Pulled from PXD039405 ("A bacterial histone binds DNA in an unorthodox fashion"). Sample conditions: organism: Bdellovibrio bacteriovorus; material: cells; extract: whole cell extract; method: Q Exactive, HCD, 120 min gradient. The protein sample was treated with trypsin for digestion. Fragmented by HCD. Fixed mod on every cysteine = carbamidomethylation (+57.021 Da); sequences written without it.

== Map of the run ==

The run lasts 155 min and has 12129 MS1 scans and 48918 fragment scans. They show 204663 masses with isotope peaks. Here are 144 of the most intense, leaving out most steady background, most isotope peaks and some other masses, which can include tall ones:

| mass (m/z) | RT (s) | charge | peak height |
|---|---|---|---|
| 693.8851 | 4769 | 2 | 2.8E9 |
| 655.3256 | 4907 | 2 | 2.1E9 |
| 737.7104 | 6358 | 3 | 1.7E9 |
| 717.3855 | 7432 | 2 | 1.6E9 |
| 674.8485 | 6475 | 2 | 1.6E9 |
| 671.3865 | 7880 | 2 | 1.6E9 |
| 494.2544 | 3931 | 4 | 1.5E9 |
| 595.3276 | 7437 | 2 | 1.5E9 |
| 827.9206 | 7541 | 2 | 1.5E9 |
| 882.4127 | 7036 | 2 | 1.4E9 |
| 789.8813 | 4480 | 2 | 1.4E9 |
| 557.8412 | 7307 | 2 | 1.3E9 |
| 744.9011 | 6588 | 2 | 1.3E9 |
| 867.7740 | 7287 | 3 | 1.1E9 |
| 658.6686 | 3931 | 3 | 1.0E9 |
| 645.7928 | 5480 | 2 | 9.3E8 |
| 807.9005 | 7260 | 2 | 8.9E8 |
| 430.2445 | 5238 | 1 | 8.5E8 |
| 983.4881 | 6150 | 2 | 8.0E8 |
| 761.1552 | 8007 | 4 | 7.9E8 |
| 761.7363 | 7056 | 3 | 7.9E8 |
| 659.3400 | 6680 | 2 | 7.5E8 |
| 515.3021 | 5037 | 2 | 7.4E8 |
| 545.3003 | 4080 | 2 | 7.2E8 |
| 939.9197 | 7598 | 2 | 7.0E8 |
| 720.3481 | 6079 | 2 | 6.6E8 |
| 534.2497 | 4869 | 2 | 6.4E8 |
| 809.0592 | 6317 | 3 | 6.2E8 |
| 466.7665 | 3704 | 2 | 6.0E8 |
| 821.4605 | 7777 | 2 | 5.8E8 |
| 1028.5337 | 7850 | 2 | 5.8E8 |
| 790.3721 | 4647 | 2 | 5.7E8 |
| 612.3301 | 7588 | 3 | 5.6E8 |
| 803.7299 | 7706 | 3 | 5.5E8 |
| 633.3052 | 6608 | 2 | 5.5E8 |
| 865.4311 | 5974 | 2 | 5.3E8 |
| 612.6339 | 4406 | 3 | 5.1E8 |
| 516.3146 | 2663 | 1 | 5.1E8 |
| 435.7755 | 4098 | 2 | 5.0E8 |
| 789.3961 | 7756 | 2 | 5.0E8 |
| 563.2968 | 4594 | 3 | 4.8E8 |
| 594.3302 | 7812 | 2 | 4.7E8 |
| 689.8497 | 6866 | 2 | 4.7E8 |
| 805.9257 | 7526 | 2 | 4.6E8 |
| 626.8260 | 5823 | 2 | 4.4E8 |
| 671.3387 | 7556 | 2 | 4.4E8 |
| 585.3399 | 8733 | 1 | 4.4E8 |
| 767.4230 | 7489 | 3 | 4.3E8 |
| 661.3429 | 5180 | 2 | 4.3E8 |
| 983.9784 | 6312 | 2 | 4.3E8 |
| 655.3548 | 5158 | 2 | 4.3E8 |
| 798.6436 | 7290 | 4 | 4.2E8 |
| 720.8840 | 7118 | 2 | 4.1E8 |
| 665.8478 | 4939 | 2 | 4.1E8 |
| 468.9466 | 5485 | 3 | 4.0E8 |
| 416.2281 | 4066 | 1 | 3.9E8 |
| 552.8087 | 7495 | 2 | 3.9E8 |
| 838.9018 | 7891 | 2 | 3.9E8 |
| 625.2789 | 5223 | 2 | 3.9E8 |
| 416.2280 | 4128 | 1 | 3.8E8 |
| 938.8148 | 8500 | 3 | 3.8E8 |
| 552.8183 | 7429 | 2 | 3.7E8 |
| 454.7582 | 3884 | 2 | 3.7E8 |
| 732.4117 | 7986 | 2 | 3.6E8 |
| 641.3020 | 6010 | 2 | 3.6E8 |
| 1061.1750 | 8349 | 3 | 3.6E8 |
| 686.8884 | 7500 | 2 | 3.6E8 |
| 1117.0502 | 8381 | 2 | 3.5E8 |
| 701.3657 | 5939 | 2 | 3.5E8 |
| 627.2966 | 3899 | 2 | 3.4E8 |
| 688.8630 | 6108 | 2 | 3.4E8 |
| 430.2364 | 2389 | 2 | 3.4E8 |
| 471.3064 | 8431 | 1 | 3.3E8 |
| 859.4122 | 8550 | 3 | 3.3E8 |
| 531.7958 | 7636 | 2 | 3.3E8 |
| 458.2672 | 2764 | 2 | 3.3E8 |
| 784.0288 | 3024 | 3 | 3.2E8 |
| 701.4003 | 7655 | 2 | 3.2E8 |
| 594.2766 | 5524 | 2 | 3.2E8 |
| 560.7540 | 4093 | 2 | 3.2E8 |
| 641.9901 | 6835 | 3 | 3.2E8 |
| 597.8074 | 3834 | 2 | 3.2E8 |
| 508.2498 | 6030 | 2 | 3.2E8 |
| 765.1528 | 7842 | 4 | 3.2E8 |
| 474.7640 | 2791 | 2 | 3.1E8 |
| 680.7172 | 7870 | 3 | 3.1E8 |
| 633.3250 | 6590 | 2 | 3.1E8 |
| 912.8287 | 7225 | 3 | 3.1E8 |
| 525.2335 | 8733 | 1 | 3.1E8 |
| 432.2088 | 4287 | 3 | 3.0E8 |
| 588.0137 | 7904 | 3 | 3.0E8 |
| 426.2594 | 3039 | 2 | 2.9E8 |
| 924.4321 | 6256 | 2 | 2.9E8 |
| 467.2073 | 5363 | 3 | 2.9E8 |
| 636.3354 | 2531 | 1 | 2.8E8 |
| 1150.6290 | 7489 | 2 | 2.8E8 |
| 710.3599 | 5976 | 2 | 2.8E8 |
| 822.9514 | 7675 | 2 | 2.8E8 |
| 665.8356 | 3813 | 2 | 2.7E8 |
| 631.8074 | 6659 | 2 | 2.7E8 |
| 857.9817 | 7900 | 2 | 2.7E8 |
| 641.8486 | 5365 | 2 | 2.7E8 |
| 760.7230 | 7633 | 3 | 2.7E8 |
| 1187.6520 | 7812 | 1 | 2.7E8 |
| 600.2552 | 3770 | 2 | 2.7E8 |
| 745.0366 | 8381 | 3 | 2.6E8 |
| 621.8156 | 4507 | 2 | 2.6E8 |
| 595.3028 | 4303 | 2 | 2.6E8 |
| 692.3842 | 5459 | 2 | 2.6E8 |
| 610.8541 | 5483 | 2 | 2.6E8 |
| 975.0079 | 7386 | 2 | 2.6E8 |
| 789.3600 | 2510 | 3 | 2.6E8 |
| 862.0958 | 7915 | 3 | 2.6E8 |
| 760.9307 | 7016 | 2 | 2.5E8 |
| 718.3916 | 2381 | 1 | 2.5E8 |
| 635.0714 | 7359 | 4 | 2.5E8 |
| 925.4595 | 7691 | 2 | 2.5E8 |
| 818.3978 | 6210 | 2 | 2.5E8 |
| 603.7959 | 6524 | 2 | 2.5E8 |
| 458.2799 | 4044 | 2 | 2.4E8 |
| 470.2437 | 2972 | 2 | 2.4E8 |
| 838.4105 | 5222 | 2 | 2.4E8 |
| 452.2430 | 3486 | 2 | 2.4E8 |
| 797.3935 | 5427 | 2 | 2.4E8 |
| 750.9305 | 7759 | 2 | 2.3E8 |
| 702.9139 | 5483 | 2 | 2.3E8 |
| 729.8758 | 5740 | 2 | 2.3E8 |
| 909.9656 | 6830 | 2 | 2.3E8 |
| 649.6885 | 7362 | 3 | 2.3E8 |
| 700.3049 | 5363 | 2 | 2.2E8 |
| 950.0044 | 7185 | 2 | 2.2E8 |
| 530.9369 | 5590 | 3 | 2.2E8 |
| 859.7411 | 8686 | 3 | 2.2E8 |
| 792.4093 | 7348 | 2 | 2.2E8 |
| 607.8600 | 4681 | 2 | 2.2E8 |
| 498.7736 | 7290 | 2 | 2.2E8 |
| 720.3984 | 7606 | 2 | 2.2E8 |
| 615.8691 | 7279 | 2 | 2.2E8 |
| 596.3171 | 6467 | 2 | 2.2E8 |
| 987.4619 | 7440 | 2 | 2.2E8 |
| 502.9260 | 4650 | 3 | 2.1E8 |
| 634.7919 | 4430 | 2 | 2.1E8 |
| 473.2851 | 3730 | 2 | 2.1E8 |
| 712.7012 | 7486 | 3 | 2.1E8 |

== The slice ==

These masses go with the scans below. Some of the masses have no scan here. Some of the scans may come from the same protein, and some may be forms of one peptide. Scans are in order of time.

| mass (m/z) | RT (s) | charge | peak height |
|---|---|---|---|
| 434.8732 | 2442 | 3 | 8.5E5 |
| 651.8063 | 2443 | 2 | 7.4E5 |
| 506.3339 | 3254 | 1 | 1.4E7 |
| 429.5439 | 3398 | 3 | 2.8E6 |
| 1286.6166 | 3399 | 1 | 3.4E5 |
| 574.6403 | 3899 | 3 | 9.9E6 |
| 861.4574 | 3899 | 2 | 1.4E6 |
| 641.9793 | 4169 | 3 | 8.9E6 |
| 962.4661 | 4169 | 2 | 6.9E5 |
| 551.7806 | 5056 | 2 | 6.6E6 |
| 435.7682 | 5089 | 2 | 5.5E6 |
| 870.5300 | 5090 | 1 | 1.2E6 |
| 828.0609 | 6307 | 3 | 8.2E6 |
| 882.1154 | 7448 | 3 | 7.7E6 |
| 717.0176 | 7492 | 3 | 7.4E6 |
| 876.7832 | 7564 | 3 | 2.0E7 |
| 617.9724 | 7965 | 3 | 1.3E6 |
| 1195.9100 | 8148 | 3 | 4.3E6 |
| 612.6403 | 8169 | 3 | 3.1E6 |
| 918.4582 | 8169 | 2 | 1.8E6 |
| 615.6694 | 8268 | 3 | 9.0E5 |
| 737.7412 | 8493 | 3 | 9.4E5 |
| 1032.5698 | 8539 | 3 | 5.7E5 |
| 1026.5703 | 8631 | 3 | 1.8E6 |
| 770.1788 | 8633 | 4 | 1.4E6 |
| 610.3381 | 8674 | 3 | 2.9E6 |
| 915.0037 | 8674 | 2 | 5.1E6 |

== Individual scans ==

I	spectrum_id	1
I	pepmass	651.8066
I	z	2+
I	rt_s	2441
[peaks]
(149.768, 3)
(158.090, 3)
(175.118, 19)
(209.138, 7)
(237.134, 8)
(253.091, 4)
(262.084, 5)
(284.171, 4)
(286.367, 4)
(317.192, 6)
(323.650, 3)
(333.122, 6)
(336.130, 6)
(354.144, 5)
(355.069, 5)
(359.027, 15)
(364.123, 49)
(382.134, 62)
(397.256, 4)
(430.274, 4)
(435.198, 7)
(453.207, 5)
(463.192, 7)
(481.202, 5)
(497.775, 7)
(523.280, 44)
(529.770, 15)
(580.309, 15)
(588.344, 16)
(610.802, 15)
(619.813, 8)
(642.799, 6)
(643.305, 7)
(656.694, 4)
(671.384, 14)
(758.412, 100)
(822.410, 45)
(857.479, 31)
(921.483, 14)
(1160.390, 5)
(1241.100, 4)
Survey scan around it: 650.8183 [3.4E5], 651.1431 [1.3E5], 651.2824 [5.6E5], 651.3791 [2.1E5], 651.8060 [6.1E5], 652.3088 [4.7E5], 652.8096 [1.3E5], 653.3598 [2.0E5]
Top candidate: EDHVSM[Oxidation]GTIAAR (99%)
Identified fragments:
y1: 175.118
y3: 317.192
y4: 430.274
y6: 588.344
y8: 822.410
y9: 921.483
y10 2+: 529.770
b3: 382.134
b4: 481.202
y1-NH3: 158.090
y7-CH4SO: 671.384
y8-CH4SO: 758.412
y9-CH4SO: 857.479
y10-CH4SO 2+: 497.775
b3-H2O: 364.123
b4-H2O: 463.192
a4: 453.207
p-H2O 2+: 642.799
int(HV-CO): 209.138
int(HV): 237.134
int(DH): 253.091
p-H2O 2+ iso1: 643.305

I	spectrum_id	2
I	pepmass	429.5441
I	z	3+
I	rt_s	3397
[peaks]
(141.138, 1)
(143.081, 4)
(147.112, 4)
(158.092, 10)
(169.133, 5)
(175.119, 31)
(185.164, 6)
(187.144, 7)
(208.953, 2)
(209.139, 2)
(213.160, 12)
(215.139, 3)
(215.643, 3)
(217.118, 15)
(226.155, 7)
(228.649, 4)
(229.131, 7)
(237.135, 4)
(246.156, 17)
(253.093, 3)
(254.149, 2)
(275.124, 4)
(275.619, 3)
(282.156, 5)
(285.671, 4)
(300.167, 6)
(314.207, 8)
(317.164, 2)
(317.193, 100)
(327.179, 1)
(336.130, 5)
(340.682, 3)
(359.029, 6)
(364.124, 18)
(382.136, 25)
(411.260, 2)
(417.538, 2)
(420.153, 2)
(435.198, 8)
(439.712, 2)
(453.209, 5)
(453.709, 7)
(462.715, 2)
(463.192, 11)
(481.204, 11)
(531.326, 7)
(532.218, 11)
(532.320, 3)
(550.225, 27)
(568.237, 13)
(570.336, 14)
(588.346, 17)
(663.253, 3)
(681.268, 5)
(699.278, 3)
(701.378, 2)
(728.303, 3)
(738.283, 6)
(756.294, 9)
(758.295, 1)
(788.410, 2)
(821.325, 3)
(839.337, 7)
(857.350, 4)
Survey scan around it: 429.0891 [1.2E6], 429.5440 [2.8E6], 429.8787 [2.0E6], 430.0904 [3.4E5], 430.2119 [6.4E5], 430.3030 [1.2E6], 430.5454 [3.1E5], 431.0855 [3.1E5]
Against scan 1, the neutral mass is about 15.99 Da lighter. Recurring here: scan 1's b3, b4, y1, y3 and y6.
Top candidate: EDHVSMGTIAAR (99%)
Identified fragments:
y1: 175.119
y2: 246.156
y3: 317.193
y4 2+: 215.643
y5: 531.326
y6: 588.346
b3: 382.136
b4: 481.204
b5: 568.237
b6: 699.278
b7: 756.294
b8: 857.350
y1-NH3: 158.092
y2-NH3: 229.131
y3-NH3: 300.167
y6-H2O: 570.336
y6-H2O 2+: 285.671
y7-H2O: 701.378
y8-H2O: 788.410
b3-H2O: 364.124
b4-H2O: 463.192
b5-H2O: 550.225
b5-H2O 2+: 275.619
b6-H2O: 681.268
b7-H2O: 738.283
b8-H2O: 839.337
a4: 453.209
a7: 728.303
int(AA): 143.081
int(TI-CO): 187.144
int(HV-CO): 209.139
int(TI): 215.139
int(HV): 237.135
int(DH): 253.093

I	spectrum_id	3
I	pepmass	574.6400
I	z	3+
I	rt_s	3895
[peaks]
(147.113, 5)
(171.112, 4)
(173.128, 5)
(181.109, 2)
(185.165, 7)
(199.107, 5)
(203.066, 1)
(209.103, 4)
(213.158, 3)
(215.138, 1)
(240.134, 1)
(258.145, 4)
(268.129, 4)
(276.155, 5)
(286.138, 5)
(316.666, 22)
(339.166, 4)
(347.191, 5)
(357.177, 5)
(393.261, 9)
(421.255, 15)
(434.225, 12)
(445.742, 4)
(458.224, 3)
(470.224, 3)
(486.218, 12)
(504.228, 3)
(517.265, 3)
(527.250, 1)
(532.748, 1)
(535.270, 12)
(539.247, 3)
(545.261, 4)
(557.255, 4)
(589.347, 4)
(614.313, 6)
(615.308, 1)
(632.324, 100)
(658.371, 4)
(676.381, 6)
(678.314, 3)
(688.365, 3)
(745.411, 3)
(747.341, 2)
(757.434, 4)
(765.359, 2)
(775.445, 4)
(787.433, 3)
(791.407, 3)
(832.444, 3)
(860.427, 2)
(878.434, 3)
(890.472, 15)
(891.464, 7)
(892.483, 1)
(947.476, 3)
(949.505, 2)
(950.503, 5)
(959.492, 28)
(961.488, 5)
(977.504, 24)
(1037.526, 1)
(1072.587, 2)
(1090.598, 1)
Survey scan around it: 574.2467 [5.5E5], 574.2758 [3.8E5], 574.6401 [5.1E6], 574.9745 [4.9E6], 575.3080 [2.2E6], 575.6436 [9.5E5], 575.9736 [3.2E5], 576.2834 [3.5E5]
Top candidate: VLAHPASVDSIPTSAEK (99%)
Identified fragments:
y1: 147.113
y2: 276.155
y3: 347.191
y4: 434.225
y5: 535.270
y6: 632.324
y6 2+: 316.666
y7: 745.411
y8: 832.444
y9: 947.476
b2: 213.158
b4: 421.255
b6: 589.347
b7: 676.381
b8: 775.445
b9: 890.472
b9 2+: 445.742
b10: 977.504
b11: 1090.598
b14 2+: 688.365
y2-H2O: 258.145
y4-NH3 2+: 209.103
y5-H2O: 517.265
y6-H2O: 614.313
b7-H2O: 658.371
b8-H2O: 757.434
b10-H2O: 959.492
b11-H2O: 1072.587
a2: 185.165
a4: 393.261
a10: 949.505
int(PT-CO): 171.112
int(PT): 199.107
int(DS): 203.066
int(PTS-H2O): 268.129
int(PTS): 286.138
int(PTSA): 357.177
int(PASVD): 470.224
int(PTSAE): 486.218
int(PASVDS): 557.255

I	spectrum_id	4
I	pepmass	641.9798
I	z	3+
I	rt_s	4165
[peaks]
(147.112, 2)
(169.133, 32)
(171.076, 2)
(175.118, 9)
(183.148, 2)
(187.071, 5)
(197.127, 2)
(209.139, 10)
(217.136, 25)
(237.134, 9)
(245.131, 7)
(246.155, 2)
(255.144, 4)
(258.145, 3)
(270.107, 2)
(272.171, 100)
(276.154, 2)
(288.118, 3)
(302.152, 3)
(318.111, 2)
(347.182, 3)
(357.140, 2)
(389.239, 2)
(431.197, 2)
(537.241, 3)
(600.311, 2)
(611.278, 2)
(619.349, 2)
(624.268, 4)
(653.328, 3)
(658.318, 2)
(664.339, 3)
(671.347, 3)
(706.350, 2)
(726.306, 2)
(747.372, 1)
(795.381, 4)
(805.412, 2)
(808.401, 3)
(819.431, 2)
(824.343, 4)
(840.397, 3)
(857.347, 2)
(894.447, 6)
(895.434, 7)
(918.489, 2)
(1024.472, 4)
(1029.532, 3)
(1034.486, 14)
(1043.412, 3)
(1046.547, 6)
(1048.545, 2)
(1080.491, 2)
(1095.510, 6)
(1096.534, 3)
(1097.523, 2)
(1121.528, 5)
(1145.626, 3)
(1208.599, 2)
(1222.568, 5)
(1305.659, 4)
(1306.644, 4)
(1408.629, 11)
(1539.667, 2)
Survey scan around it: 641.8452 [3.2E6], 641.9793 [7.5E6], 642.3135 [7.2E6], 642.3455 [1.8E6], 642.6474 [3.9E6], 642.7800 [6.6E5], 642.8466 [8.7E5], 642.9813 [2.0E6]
Top candidate: LMGETSPIAESHAVNDPR (99%)
Identified fragments:
y1: 175.118
y2: 272.171
y5: 600.311
y6: 671.347
y7: 808.401
y8: 895.434
y9: 1024.472
y10: 1095.510
y11: 1208.599
y12: 1305.659
y12 2+: 653.328
y14 2+: 747.372
y16 2+: 840.397
b2: 245.131
b3: 302.152
b4: 431.197
y2-NH3: 255.144
a2: 217.136
int(GE): 187.071
int(GET-H2O): 270.107
int(GET): 288.118
int(MGE): 318.111
Apparently also in the isolation window: HVQVAEMVIEK (2+), giving y1 147.112, b2 237.134, y2 276.154, y3 389.239, y5 619.349, b6 664.339, b7 795.381, y7 819.431, b8 894.447, y8 918.489, y9 1046.547, y10 1145.626

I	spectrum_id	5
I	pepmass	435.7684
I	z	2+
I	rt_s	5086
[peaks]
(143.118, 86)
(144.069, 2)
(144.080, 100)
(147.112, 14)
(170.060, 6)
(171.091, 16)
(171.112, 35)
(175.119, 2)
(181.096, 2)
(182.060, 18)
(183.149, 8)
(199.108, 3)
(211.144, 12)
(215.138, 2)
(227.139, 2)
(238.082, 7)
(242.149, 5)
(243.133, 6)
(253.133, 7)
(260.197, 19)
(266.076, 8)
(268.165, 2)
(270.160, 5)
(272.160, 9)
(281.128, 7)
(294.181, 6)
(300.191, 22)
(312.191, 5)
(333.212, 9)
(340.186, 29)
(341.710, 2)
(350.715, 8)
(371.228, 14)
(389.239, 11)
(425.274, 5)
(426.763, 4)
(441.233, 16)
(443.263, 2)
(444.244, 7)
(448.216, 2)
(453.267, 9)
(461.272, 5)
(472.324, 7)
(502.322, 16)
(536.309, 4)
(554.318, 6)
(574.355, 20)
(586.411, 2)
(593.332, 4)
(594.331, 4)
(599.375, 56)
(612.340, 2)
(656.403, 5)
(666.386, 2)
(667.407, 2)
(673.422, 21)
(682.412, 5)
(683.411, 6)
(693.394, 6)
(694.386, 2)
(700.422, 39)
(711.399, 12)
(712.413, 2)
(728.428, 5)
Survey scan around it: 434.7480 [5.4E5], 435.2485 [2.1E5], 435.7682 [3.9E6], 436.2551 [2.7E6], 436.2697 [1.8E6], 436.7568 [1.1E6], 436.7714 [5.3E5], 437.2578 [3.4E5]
Top candidate: GITPLELK (99%)
Identified fragments:
y1: 147.112
y2: 260.197
y3: 389.239
y4: 502.322
y5: 599.375
y5 2+: 300.191
y6: 700.422
y6 2+: 350.715
b2: 171.112
b3: 272.160
y3-H2O: 371.228
y6-H2O: 682.412
y6-H2O 2+: 341.710
b6-H2O: 593.332
a2: 143.118
p-H2O 2+: 426.763
int(TP-H2O): 181.096
int(PL-CO): 183.149
int(TP): 199.108
int(PL): 211.144
int(IT): 215.138
int(LE): 243.133
int(ITP-H2O): 294.181
int(ITP): 312.191
int(PLE): 340.186
int(ITPL): 425.274
int(TPLE): 441.233
int(PLEL): 453.267

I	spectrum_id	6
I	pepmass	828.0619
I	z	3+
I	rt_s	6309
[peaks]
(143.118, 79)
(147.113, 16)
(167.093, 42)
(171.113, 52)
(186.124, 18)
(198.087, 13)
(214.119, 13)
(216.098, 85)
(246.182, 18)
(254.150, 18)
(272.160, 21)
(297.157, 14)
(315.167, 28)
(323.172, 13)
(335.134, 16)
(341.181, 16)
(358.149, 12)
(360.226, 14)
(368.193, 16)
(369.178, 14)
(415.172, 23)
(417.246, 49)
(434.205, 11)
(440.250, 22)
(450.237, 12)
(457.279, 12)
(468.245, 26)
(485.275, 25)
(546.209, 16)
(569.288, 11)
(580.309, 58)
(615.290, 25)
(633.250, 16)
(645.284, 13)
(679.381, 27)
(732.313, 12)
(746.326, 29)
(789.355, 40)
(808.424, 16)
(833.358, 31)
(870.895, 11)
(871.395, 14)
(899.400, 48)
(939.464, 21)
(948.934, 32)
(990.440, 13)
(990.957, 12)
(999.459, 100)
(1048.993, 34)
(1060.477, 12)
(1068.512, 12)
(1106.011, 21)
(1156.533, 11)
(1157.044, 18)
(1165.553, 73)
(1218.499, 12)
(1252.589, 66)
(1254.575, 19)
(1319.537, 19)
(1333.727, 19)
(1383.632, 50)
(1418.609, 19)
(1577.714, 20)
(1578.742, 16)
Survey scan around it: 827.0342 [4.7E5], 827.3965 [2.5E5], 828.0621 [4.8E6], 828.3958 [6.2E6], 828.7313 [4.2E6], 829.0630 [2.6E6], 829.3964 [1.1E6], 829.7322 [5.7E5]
Top candidate: unknown

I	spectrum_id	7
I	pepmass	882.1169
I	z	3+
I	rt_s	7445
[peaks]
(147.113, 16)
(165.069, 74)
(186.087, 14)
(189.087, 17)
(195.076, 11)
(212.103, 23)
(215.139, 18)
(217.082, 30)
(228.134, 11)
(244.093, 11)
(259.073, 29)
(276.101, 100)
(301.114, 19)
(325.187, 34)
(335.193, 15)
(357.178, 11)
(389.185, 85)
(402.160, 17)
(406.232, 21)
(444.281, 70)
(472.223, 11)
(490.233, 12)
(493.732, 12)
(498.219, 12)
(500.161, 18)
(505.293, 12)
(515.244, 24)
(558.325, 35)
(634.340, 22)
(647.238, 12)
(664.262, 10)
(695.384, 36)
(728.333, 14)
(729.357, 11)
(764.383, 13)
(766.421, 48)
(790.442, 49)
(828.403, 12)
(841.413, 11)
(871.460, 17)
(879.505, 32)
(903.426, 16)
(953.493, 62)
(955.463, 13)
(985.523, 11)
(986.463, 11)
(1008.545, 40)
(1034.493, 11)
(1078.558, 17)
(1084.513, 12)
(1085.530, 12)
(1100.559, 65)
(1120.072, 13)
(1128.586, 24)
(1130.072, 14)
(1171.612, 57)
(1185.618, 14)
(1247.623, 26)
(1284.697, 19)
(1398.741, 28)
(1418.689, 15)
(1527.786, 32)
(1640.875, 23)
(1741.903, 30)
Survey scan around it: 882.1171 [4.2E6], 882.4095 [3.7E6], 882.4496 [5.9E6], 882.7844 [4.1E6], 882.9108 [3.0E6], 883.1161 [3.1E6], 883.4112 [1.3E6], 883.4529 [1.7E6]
Top candidate: M[Oxidation]QITGENITLENLYEIAHNPSIK (99%)
Identified fragments:
y1: 147.113
y4: 444.281
y5: 558.325
y6: 695.384
y7: 766.421
y8: 879.505
y9: 1008.545
y10: 1171.612
y11: 1284.697
y12: 1398.741
y13: 1527.786
y14: 1640.875
y15: 1741.903
y15 2+: 871.460
y20 2+: 1128.586
b2: 276.101
b3: 389.185
b4: 490.233
b8: 903.426
y11-NH3 2+: 634.340
y20-NH3 2+: 1120.072
b2-CH4SO: 212.103
b2-NH3: 259.073
b3-CH4SO: 325.187
b4-H2O: 472.223
b9-H2O: 986.463
int(IT): 215.139
int(NI): 228.134
int(EN): 244.093
int(GEN): 301.114
int(ENI): 357.178
int(TGEN): 402.160
Apparently also in the isolation window: SEEGNFFYGVEVASTK (2+), giving b2 217.082, y3 335.193, y4 406.232, b6 664.262, y9 953.493, y10 1100.559, y11 1247.623, y13 1418.689

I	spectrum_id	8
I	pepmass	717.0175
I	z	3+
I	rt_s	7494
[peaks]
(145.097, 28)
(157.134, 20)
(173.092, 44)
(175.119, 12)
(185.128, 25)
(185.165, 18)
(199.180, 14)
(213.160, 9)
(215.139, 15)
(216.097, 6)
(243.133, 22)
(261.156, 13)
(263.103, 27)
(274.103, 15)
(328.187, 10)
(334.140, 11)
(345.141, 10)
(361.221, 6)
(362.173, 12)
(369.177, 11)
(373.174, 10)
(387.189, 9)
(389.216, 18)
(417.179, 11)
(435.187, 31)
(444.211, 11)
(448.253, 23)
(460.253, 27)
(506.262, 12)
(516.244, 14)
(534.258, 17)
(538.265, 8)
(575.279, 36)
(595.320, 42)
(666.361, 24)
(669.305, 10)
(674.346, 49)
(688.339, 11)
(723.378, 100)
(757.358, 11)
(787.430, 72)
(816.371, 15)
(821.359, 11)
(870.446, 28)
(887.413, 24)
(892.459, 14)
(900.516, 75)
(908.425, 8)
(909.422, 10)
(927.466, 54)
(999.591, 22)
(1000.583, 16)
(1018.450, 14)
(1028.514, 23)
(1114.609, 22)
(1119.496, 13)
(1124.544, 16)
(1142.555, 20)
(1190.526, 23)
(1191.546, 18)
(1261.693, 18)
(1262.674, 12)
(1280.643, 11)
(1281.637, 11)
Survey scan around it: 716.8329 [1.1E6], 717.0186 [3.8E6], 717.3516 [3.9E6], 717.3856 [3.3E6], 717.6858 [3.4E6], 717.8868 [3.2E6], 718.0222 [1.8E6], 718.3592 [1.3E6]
Top candidate: IASGEVMYGVNTGFGAFSSVR (99%)
Identified fragments:
y1: 175.119
y3: 361.221
y4: 448.253
y5: 595.320
y6: 666.361
y7: 723.378
y8: 870.446
y9: 927.466
y10: 1028.514
y11: 1142.555
b2: 185.128
b7: 688.339
b9: 908.425
y11-H2O: 1124.544
y13-H2O: 1280.643
y13-NH3: 1281.637
a2: 157.134
int(ASG): 216.097
int(SGE): 274.103
int(ASGE): 345.141
int(SGEV): 373.174
int(GEVM): 417.179
Apparently also in the isolation window: TAFDVILVDAGANK (2+), giving b2 173.092, y2 261.156, y4 389.216, b4 435.187, y5 460.253, b5 534.258, y6 575.279, y7 674.346, y8 787.430, y9 900.516, y11 1114.609

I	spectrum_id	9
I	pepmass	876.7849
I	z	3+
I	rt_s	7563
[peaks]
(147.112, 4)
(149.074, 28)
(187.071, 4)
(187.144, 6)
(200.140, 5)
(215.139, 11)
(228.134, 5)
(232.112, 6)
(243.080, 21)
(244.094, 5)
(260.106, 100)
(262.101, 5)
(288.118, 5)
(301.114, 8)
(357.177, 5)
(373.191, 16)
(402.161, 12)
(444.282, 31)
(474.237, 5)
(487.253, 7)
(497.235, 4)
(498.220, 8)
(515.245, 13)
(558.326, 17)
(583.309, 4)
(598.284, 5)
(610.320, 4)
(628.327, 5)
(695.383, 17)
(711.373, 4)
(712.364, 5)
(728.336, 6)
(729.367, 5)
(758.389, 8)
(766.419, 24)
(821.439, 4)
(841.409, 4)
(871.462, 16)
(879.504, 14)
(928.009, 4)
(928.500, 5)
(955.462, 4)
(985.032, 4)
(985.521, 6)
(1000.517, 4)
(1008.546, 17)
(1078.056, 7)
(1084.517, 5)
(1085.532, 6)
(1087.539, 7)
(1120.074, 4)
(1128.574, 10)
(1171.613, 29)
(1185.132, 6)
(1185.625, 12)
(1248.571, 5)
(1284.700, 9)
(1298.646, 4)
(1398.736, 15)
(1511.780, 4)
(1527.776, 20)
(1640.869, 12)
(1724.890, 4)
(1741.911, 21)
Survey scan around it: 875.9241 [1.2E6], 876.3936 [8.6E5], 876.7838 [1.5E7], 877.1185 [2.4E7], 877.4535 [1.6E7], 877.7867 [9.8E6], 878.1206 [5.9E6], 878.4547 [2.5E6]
Against scan 7, the neutral mass is about 16.00 Da lighter. Shared peaks include that scan's y10, y11, y12, y13, y14, y15, y15 2+ and y20 2+. Shifted by that mass: that scan's b2 to 260.106, b3 to 373.191, b4 to 474.237.
Top candidate: MQITGENITLENLYEIAHNPSIK (99%)
Identified fragments:
y1: 147.112
y4: 444.282
y5: 558.326
y6: 695.383
y7: 766.419
y8: 879.504
y9: 1008.546
y10: 1171.613
y11: 1284.700
y12: 1398.736
y13: 1527.776
y14: 1640.869
y15: 1741.911
y15 2+: 871.462
y16 2+: 928.009
y17 2+: 985.032
y19 2+: 1078.056
y20 2+: 1128.574
y21 2+: 1185.132
b2: 260.106
b3: 373.191
b4: 474.237
y15-NH3: 1724.890
y20-NH3 2+: 1120.074
b2-NH3: 243.080
a2: 232.112
int(GE): 187.071
int(IT-CO): 187.144
int(NI-CO): 200.140
int(IT): 215.139
int(NI): 228.134
int(EN): 244.094
int(TGE): 288.118
int(GEN): 301.114
int(ENI): 357.177
int(TGEN): 402.161
y21 2+ iso1: 1185.625

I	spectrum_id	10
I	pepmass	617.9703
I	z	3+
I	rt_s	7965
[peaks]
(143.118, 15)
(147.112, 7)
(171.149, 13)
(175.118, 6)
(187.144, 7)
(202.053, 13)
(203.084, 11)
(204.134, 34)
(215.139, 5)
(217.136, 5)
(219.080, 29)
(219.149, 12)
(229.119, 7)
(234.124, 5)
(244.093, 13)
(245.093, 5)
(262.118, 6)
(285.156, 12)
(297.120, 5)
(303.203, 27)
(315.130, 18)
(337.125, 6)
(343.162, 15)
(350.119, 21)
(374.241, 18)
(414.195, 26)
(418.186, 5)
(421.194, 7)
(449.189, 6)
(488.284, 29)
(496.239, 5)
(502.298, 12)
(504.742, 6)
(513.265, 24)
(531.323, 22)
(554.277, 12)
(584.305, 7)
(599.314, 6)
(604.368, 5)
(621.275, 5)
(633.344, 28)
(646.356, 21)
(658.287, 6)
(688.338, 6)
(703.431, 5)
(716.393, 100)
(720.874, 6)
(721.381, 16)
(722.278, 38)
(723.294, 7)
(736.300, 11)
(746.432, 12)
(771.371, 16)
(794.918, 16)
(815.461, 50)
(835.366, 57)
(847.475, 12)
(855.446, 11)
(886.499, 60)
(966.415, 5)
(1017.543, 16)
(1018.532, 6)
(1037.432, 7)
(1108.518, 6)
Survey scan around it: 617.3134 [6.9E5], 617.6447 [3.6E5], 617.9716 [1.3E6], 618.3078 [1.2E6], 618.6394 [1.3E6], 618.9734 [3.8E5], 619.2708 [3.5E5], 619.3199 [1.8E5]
Top candidate: AM[Oxidation]MVSGELMAVVENAVGK (90%); else AMM[Oxidation]VSGELMAVVENAVGK (10%)
The fragments leave the site open.
Identified fragments for the first candidate:
y1: 147.112
y2: 204.134
y3: 303.203
y4: 374.241
y5: 488.284
y7: 716.393
y8: 815.461
y9: 886.499
y10: 1017.543
b2: 219.080
b3: 350.119
b4: 449.189
b7: 722.278
b8: 835.366
b9: 966.415
b10: 1037.432
y6-H2O: 599.314
b7-CH4SO: 658.287
b8-CH4SO: 771.371
a4: 421.194
int(MA): 203.084
int(VE): 229.119
int(EN): 244.093
int(NAV): 285.156
int(ENA-H2O): 297.120
int(ENA): 315.130
int(VEN): 343.162
int(VENA): 414.195

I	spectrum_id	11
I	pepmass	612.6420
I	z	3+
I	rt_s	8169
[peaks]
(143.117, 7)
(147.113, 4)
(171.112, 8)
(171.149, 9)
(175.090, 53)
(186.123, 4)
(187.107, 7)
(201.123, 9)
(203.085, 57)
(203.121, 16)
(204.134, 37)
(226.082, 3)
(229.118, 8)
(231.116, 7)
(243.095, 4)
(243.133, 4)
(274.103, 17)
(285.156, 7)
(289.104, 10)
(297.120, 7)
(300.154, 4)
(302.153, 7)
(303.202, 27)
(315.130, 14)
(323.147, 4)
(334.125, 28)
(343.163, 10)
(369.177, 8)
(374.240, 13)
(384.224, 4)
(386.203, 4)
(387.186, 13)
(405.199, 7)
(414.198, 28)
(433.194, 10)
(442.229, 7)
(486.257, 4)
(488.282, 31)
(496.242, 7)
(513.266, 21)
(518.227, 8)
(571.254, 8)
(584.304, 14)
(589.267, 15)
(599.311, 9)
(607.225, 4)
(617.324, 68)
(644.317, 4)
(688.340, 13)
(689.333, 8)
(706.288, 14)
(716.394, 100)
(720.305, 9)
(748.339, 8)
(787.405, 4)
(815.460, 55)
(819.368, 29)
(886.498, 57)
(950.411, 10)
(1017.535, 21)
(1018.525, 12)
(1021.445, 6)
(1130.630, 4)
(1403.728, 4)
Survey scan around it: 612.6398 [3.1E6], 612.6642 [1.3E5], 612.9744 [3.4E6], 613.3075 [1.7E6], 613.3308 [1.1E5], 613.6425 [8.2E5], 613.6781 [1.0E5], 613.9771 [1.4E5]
Relative to scan 10, this peptide measures about 15.98 Da lighter. Recurring here: that scan's y2, y3, y4, y5, y7, y8, y9 and y10. Shifted by that mass: that scan's b3 to 334.125, b4 to 433.194, b7 to 706.288, b8 to 819.368, b9 to 950.411.
Top candidate: AMMVSGELMAVVENAVGK (99%)
Identified fragments:
y1: 147.113
y2: 204.134
y3: 303.202
y4: 374.240
y5: 488.282
y6: 617.324
y7: 716.394
y8: 815.460
y9: 886.498
y10: 1017.535
y11: 1130.630
y14: 1403.728
b2: 203.085
b3: 334.125
b4: 433.194
b7: 706.288
b8: 819.368
b9: 950.411
b10: 1021.445
y2-H2O: 186.123
y2-NH3: 187.107
y6-H2O: 599.311
a2: 175.090
a4: 405.199
int(AV-CO): 143.117
int(AV): 171.112
int(VE-CO): 201.123
int(MV-CO): 203.121
int(VE): 229.118
int(MV): 231.116
int(EL): 243.133
int(SGE): 274.103
int(NAV): 285.156
int(ENA-H2O): 297.120
int(GEL): 300.154
int(MAV): 302.153
int(ENA): 315.130
int(VEN): 343.163
int(SGEL): 387.186
int(VENA): 414.198
int(VVEN): 442.229

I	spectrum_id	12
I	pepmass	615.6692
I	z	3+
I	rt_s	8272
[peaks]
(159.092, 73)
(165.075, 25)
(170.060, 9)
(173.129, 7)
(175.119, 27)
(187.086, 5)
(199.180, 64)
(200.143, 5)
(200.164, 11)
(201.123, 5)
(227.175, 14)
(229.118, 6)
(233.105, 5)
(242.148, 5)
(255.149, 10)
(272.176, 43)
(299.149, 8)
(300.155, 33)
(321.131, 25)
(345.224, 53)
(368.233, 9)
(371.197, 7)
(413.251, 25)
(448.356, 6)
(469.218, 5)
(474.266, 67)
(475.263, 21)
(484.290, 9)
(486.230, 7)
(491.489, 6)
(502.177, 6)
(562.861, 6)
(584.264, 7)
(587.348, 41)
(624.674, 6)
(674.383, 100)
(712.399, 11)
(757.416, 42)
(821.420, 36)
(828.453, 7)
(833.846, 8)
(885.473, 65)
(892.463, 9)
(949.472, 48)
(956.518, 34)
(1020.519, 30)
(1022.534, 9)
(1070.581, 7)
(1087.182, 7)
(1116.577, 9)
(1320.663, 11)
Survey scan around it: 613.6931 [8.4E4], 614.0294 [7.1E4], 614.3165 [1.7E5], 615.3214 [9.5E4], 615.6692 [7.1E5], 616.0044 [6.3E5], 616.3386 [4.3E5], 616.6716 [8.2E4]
Top candidate: LLWLADLAGAM[Oxidation]SLEGLR (70%); else LLWLADIAGAM[Oxidation]SLEGLR (25%)
I/L variants: identical fragment masses.
Identified fragments for the first candidate:
y1: 175.119
y3: 345.224
y4: 474.266
y5: 587.348
y6: 674.383
y7: 821.420
y8: 892.463
y9: 949.472
y10: 1020.519
b2: 227.175
b3: 413.251
b6: 712.399
y7-CH4SO: 757.416
y8-CH4SO: 828.453
y9-CH4SO: 885.473
y10-CH4SO: 956.518
y11-NH3: 1116.577
a2: 199.180
int(SL-CO): 173.129
int(SL): 201.123
int(DL): 229.118
int(LAG): 242.148
int(LAD): 300.155
int(LWLA): 484.290
Imm-W: 159.092

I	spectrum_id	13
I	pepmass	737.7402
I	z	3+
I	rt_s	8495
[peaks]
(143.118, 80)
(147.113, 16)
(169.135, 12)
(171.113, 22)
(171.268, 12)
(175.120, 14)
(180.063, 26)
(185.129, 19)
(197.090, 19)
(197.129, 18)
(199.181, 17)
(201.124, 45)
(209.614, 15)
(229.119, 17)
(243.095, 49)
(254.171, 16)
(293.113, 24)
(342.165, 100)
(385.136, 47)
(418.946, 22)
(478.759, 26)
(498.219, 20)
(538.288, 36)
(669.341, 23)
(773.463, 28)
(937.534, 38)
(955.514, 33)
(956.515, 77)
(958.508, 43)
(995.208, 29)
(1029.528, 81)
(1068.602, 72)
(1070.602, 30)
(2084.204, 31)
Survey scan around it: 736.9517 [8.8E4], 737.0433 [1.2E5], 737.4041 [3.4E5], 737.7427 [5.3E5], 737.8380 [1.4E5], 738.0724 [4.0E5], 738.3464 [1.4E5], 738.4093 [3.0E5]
Top candidate: no confident match

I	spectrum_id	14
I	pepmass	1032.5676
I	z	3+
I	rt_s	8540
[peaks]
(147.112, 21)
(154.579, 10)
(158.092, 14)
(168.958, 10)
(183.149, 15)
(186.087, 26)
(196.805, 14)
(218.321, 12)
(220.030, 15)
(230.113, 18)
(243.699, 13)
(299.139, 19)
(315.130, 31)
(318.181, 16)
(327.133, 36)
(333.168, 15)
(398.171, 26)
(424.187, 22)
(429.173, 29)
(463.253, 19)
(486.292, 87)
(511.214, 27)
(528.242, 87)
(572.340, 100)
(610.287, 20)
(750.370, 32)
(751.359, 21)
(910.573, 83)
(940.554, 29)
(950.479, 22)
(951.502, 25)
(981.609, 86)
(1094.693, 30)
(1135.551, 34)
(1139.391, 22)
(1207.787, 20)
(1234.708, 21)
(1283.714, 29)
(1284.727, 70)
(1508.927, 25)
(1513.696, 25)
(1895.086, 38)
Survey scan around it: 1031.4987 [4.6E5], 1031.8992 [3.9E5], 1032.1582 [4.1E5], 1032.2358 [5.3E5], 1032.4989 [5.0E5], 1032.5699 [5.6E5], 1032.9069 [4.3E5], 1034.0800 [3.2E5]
Top candidate: NAENVVAM[Oxidation]ELLSATQALDLLAPLKPSAAVK selected as M+2 (70%); else NAENVVAM[Oxidation]ELLSATQ[Deamidated]ALDLLAPLKPSAAVK selected as M+1 (20%)
A deamidated peptide is hard to tell from a heavier isotope of the unmodified one.
Identified fragments for the first candidate:
y1: 147.112
y6: 572.340
y9: 910.573
y10: 981.609
y11: 1094.693
y12: 1207.787
b2: 186.087
b3: 315.130
b4: 429.173
b5: 528.242
b5-NH3: 511.214
b6-NH3: 610.287
a2: 158.092
int(TQ): 230.113

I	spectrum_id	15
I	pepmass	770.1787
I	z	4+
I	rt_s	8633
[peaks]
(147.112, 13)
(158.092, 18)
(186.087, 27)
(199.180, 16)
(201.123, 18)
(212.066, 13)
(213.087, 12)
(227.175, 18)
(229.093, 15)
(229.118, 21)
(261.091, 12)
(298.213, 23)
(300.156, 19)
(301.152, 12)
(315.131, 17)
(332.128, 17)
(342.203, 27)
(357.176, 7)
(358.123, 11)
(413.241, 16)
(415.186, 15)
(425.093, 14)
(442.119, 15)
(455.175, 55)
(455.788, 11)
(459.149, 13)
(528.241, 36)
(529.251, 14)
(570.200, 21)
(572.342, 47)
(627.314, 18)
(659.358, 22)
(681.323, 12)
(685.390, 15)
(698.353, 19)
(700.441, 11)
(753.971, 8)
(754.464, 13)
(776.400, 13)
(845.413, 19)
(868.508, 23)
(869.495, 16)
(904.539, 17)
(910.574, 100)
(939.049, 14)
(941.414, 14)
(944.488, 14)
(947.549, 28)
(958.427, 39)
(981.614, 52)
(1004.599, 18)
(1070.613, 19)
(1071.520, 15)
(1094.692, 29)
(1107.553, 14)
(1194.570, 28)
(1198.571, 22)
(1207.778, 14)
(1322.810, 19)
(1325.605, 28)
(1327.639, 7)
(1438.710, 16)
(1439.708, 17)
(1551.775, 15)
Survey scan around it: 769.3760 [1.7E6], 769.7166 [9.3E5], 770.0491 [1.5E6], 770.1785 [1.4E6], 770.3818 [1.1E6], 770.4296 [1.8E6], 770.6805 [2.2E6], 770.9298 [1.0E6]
Top candidate: NAENVVAMELLSATQALDLLAPLKPSAAVK (99%)
Identified fragments:
y1: 147.112
y6: 572.342
y7: 700.441
y9: 910.574
y9 2+: 455.788
y10: 981.614
y11: 1094.692
y12: 1207.778
y13: 1322.810
y15 2+: 753.971
y17 2+: 868.508
y19 2+: 947.549
b2: 186.087
b3: 315.131
b5: 528.241
b6: 627.314
b7: 698.353
b9: 958.427
b10: 1071.520
y7-NH3 2+: 342.203
y19-NH3 2+: 939.049
b7-NH3: 681.323
b9-NH3: 941.414
a2: 158.092
int(LL-CO): 199.180
int(LS): 201.123
int(LL): 227.175
int(LD): 229.118
int(ME): 261.091
int(LLA): 298.213
int(ALD): 300.156
int(ATQ): 301.152
int(AME): 332.128
int(ALDL): 413.241
Apparently also in the isolation window: NNDDIAIIIMSYVADHDIFK (3+), giving b2 229.093, b4 459.149, y7 845.413, y8 944.488, y9 1107.553, y12 1438.710

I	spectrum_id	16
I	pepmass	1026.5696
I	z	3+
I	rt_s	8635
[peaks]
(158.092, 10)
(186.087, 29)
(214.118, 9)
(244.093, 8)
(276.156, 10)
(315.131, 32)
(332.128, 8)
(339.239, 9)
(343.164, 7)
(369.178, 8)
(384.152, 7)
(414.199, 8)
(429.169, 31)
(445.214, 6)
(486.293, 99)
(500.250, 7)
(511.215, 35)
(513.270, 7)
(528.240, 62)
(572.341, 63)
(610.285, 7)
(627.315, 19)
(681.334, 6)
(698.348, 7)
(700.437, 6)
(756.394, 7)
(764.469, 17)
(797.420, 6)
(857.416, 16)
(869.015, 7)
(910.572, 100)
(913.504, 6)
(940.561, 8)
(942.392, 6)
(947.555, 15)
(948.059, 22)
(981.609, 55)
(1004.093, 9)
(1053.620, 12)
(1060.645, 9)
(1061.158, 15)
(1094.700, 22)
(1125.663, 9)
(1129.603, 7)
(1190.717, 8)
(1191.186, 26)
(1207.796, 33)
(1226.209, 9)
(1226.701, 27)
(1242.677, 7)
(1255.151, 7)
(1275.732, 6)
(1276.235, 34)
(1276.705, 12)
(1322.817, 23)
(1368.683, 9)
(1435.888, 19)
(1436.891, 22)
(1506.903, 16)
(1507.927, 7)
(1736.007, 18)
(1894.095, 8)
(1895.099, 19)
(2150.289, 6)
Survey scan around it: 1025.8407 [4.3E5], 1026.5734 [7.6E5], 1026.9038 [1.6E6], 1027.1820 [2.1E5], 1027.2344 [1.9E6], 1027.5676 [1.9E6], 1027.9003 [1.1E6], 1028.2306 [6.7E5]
The same neutral mass as scan 15, at another charge and at about the same time. Recurring here: scan 15's y6, y7, y9, y10, y11, y12, y13 and y19 2+.
Top candidate: NAENVVAMELLSATQALDLLAPLKPSAAVK (99%)
Identified fragments:
y6: 572.341
y7: 700.437
y9: 910.572
y10: 981.609
y11: 1094.700
y12: 1207.796
y13: 1322.817
y14: 1435.888
y15: 1506.903
y17: 1736.007
y19: 1894.095
y19 2+: 947.555
y20 2+: 1004.093
y21 2+: 1060.645
y24 2+: 1226.209
y25 2+: 1275.732
b2: 186.087
b3: 315.131
b4: 429.169
b5: 528.240
b6: 627.315
b7: 698.348
b5-NH3: 511.215
b6-NH3: 610.285
a2: 158.092
a5: 500.250
int(NV): 214.118
int(EN): 244.093
int(AME): 332.128
int(PLK): 339.239
int(ENV): 343.164
int(AENV): 414.199
int(AMEL): 445.214
y19 2+ iso1: 948.059
y14 iso1: 1436.891

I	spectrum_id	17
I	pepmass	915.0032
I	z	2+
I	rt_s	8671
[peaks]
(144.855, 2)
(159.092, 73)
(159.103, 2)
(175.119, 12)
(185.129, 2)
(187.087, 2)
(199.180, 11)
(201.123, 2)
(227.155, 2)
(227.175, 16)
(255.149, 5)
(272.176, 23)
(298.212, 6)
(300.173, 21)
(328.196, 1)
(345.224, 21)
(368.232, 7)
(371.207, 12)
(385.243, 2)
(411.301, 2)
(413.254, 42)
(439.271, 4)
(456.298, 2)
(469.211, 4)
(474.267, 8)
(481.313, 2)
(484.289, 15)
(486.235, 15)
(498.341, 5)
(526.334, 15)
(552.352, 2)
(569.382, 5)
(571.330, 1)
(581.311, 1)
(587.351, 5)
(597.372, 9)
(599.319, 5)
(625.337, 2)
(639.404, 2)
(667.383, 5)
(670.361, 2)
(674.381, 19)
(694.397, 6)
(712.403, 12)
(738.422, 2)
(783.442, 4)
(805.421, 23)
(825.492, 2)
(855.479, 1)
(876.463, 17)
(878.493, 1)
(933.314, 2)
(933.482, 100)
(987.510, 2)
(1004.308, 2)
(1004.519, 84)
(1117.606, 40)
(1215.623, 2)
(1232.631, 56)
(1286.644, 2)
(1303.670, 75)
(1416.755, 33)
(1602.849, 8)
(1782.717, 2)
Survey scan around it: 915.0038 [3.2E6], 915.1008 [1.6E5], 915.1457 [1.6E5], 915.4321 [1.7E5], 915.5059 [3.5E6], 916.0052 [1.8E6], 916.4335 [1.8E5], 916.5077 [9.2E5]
Top candidate: LLWLADLAGAMSLEGLR (70%); else LLWLADIAGAMSLEGLR (25%)
I/L variants: identical fragment masses.
Identified fragments for the first candidate:
y1: 175.119
y3: 345.224
y4: 474.267
y5: 587.351
y6: 674.381
y7: 805.421
y8: 876.463
y9: 933.482
y10: 1004.519
y11: 1117.606
y12: 1232.631
y13: 1303.670
y14: 1416.755
y15: 1602.849
b2: 227.175
b3: 413.254
b4: 526.334
b5: 597.372
b6: 712.403
b7: 825.492
y3-NH3: 328.196
y13-NH3: 1286.644
b6-H2O: 694.397
a2: 199.180
a4: 498.341
a5: 569.382
int(LA): 185.129
int(SL): 201.123
int(LW-CO): 272.176
int(LW): 300.173
int(WLA): 371.207
int(LWLA): 484.289
int(WLAD): 486.235
Imm-W: 159.092

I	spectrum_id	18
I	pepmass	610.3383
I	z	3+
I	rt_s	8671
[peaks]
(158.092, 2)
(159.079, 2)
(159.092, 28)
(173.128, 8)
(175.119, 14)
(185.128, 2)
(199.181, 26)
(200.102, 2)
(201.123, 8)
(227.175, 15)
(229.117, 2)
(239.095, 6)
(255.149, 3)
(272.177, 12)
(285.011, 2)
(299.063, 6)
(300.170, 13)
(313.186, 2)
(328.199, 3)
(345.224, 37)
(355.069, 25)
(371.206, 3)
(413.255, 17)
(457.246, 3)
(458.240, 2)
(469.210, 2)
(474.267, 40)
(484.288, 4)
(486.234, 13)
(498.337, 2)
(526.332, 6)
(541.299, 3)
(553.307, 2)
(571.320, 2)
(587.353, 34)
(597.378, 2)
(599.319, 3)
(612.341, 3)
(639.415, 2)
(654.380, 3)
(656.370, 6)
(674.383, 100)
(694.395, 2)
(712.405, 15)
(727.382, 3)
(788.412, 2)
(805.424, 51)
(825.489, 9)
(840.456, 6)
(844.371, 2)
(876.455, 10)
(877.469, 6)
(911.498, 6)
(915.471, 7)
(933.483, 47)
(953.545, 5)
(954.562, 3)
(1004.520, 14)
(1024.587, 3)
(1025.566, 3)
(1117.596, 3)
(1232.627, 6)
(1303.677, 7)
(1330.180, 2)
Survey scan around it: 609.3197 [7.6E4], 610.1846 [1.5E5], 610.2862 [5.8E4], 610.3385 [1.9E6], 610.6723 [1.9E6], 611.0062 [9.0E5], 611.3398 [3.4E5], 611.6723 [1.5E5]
Top candidate: LLWLADLAGAMSLEGLR (70%); else LLWLADIAGAMSLEGLR (25%)
I/L variants: identical fragment masses.
Identified fragments for the first candidate:
y1: 175.119
y3: 345.224
y4: 474.267
y5: 587.353
y6: 674.383
y7: 805.424
y8: 876.455
y9: 933.483
y10: 1004.520
y11: 1117.596
y12: 1232.627
y13: 1303.677
b2: 227.175
b3: 413.255
b4: 526.332
b5: 597.378
b6: 712.405
b7: 825.489
b9: 953.545
b10: 1024.587
y1-NH3: 158.092
y3-NH3: 328.199
y4-NH3: 457.246
y6-H2O: 656.370
y9-H2O: 915.471
y9-H2O 2+: 458.240
b6-H2O: 694.395
a2: 199.181
int(SL-CO): 173.128
int(LA): 185.128
int(AGA): 200.102
int(SL): 201.123
int(DL): 229.117
int(LW-CO): 272.177
int(LW): 300.170
int(LAGA): 313.186
int(WLA): 371.206
int(LWLA): 484.288
int(WLAD): 486.234
Imm-W: 159.092

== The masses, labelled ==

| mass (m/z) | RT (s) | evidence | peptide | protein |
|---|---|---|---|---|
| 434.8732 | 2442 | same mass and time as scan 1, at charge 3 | EDHVSM[Oxidation]GTIAAR | hutH |
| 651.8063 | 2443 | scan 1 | EDHVSM[Oxidation]GTIAAR | hutH |
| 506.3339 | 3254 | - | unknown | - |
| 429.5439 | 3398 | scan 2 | EDHVSMGTIAAR | hutH |
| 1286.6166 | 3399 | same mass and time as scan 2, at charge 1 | EDHVSMGTIAAR | hutH |
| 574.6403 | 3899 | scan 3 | VLAHPASVDSIPTSAEK | hutH |
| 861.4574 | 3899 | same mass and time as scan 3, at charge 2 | VLAHPASVDSIPTSAEK | hutH |
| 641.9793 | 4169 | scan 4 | LMGETSPIAESHAVNDPR | hutH |
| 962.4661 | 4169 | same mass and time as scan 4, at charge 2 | LMGETSPIAESHAVNDPR | hutH |
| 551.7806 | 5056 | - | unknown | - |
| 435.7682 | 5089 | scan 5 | GITPLELK | hutH |
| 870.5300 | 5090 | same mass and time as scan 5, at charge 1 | GITPLELK | hutH |
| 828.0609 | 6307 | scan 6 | unknown | - |
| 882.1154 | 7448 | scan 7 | M[Oxidation]QITGENITLENLYEIAHNPSIK | hutH |
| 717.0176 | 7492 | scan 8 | IASGEVMYGVNTGFGAFSSVR | hutH |
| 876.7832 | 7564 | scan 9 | MQITGENITLENLYEIAHNPSIK | hutH |
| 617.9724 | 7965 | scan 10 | AM[Oxidation]MVSGELMAVVENAVGK (site uncertain) | hutH |
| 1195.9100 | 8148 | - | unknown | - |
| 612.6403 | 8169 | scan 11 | AMMVSGELMAVVENAVGK | hutH |
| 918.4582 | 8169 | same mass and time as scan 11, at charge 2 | AMMVSGELMAVVENAVGK | hutH |
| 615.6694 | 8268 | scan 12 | LLWLADLAGAM[Oxidation]SLEGLR (I or L uncertain) | hutH |
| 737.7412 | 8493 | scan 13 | unknown | - |
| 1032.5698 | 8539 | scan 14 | NAENVVAM[Oxidation]ELLSATQALDLLAPLKPSAAVK selected as M+2 (uncertain) | hutH |
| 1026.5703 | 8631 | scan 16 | NAENVVAMELLSATQALDLLAPLKPSAAVK | hutH |
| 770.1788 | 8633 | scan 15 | NAENVVAMELLSATQALDLLAPLKPSAAVK | hutH |
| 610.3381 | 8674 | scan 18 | LLWLADLAGAMSLEGLR (I or L uncertain) | hutH |
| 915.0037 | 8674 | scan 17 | LLWLADLAGAMSLEGLR (I or L uncertain) | hutH |

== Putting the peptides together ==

- Scans 1, 2, 3, 4, 5, 7, 8, 9, 10, 11, 12, 14, 15, 16, 17 and 18: 9 peptides of Histidine ammonia-lyase (hutH, Q6MJM1). These scans cover residues 1-23, 45-65, 179-186, 214-230, 259-276, 398-426, 434-463 and 491-508 of its 511 residues.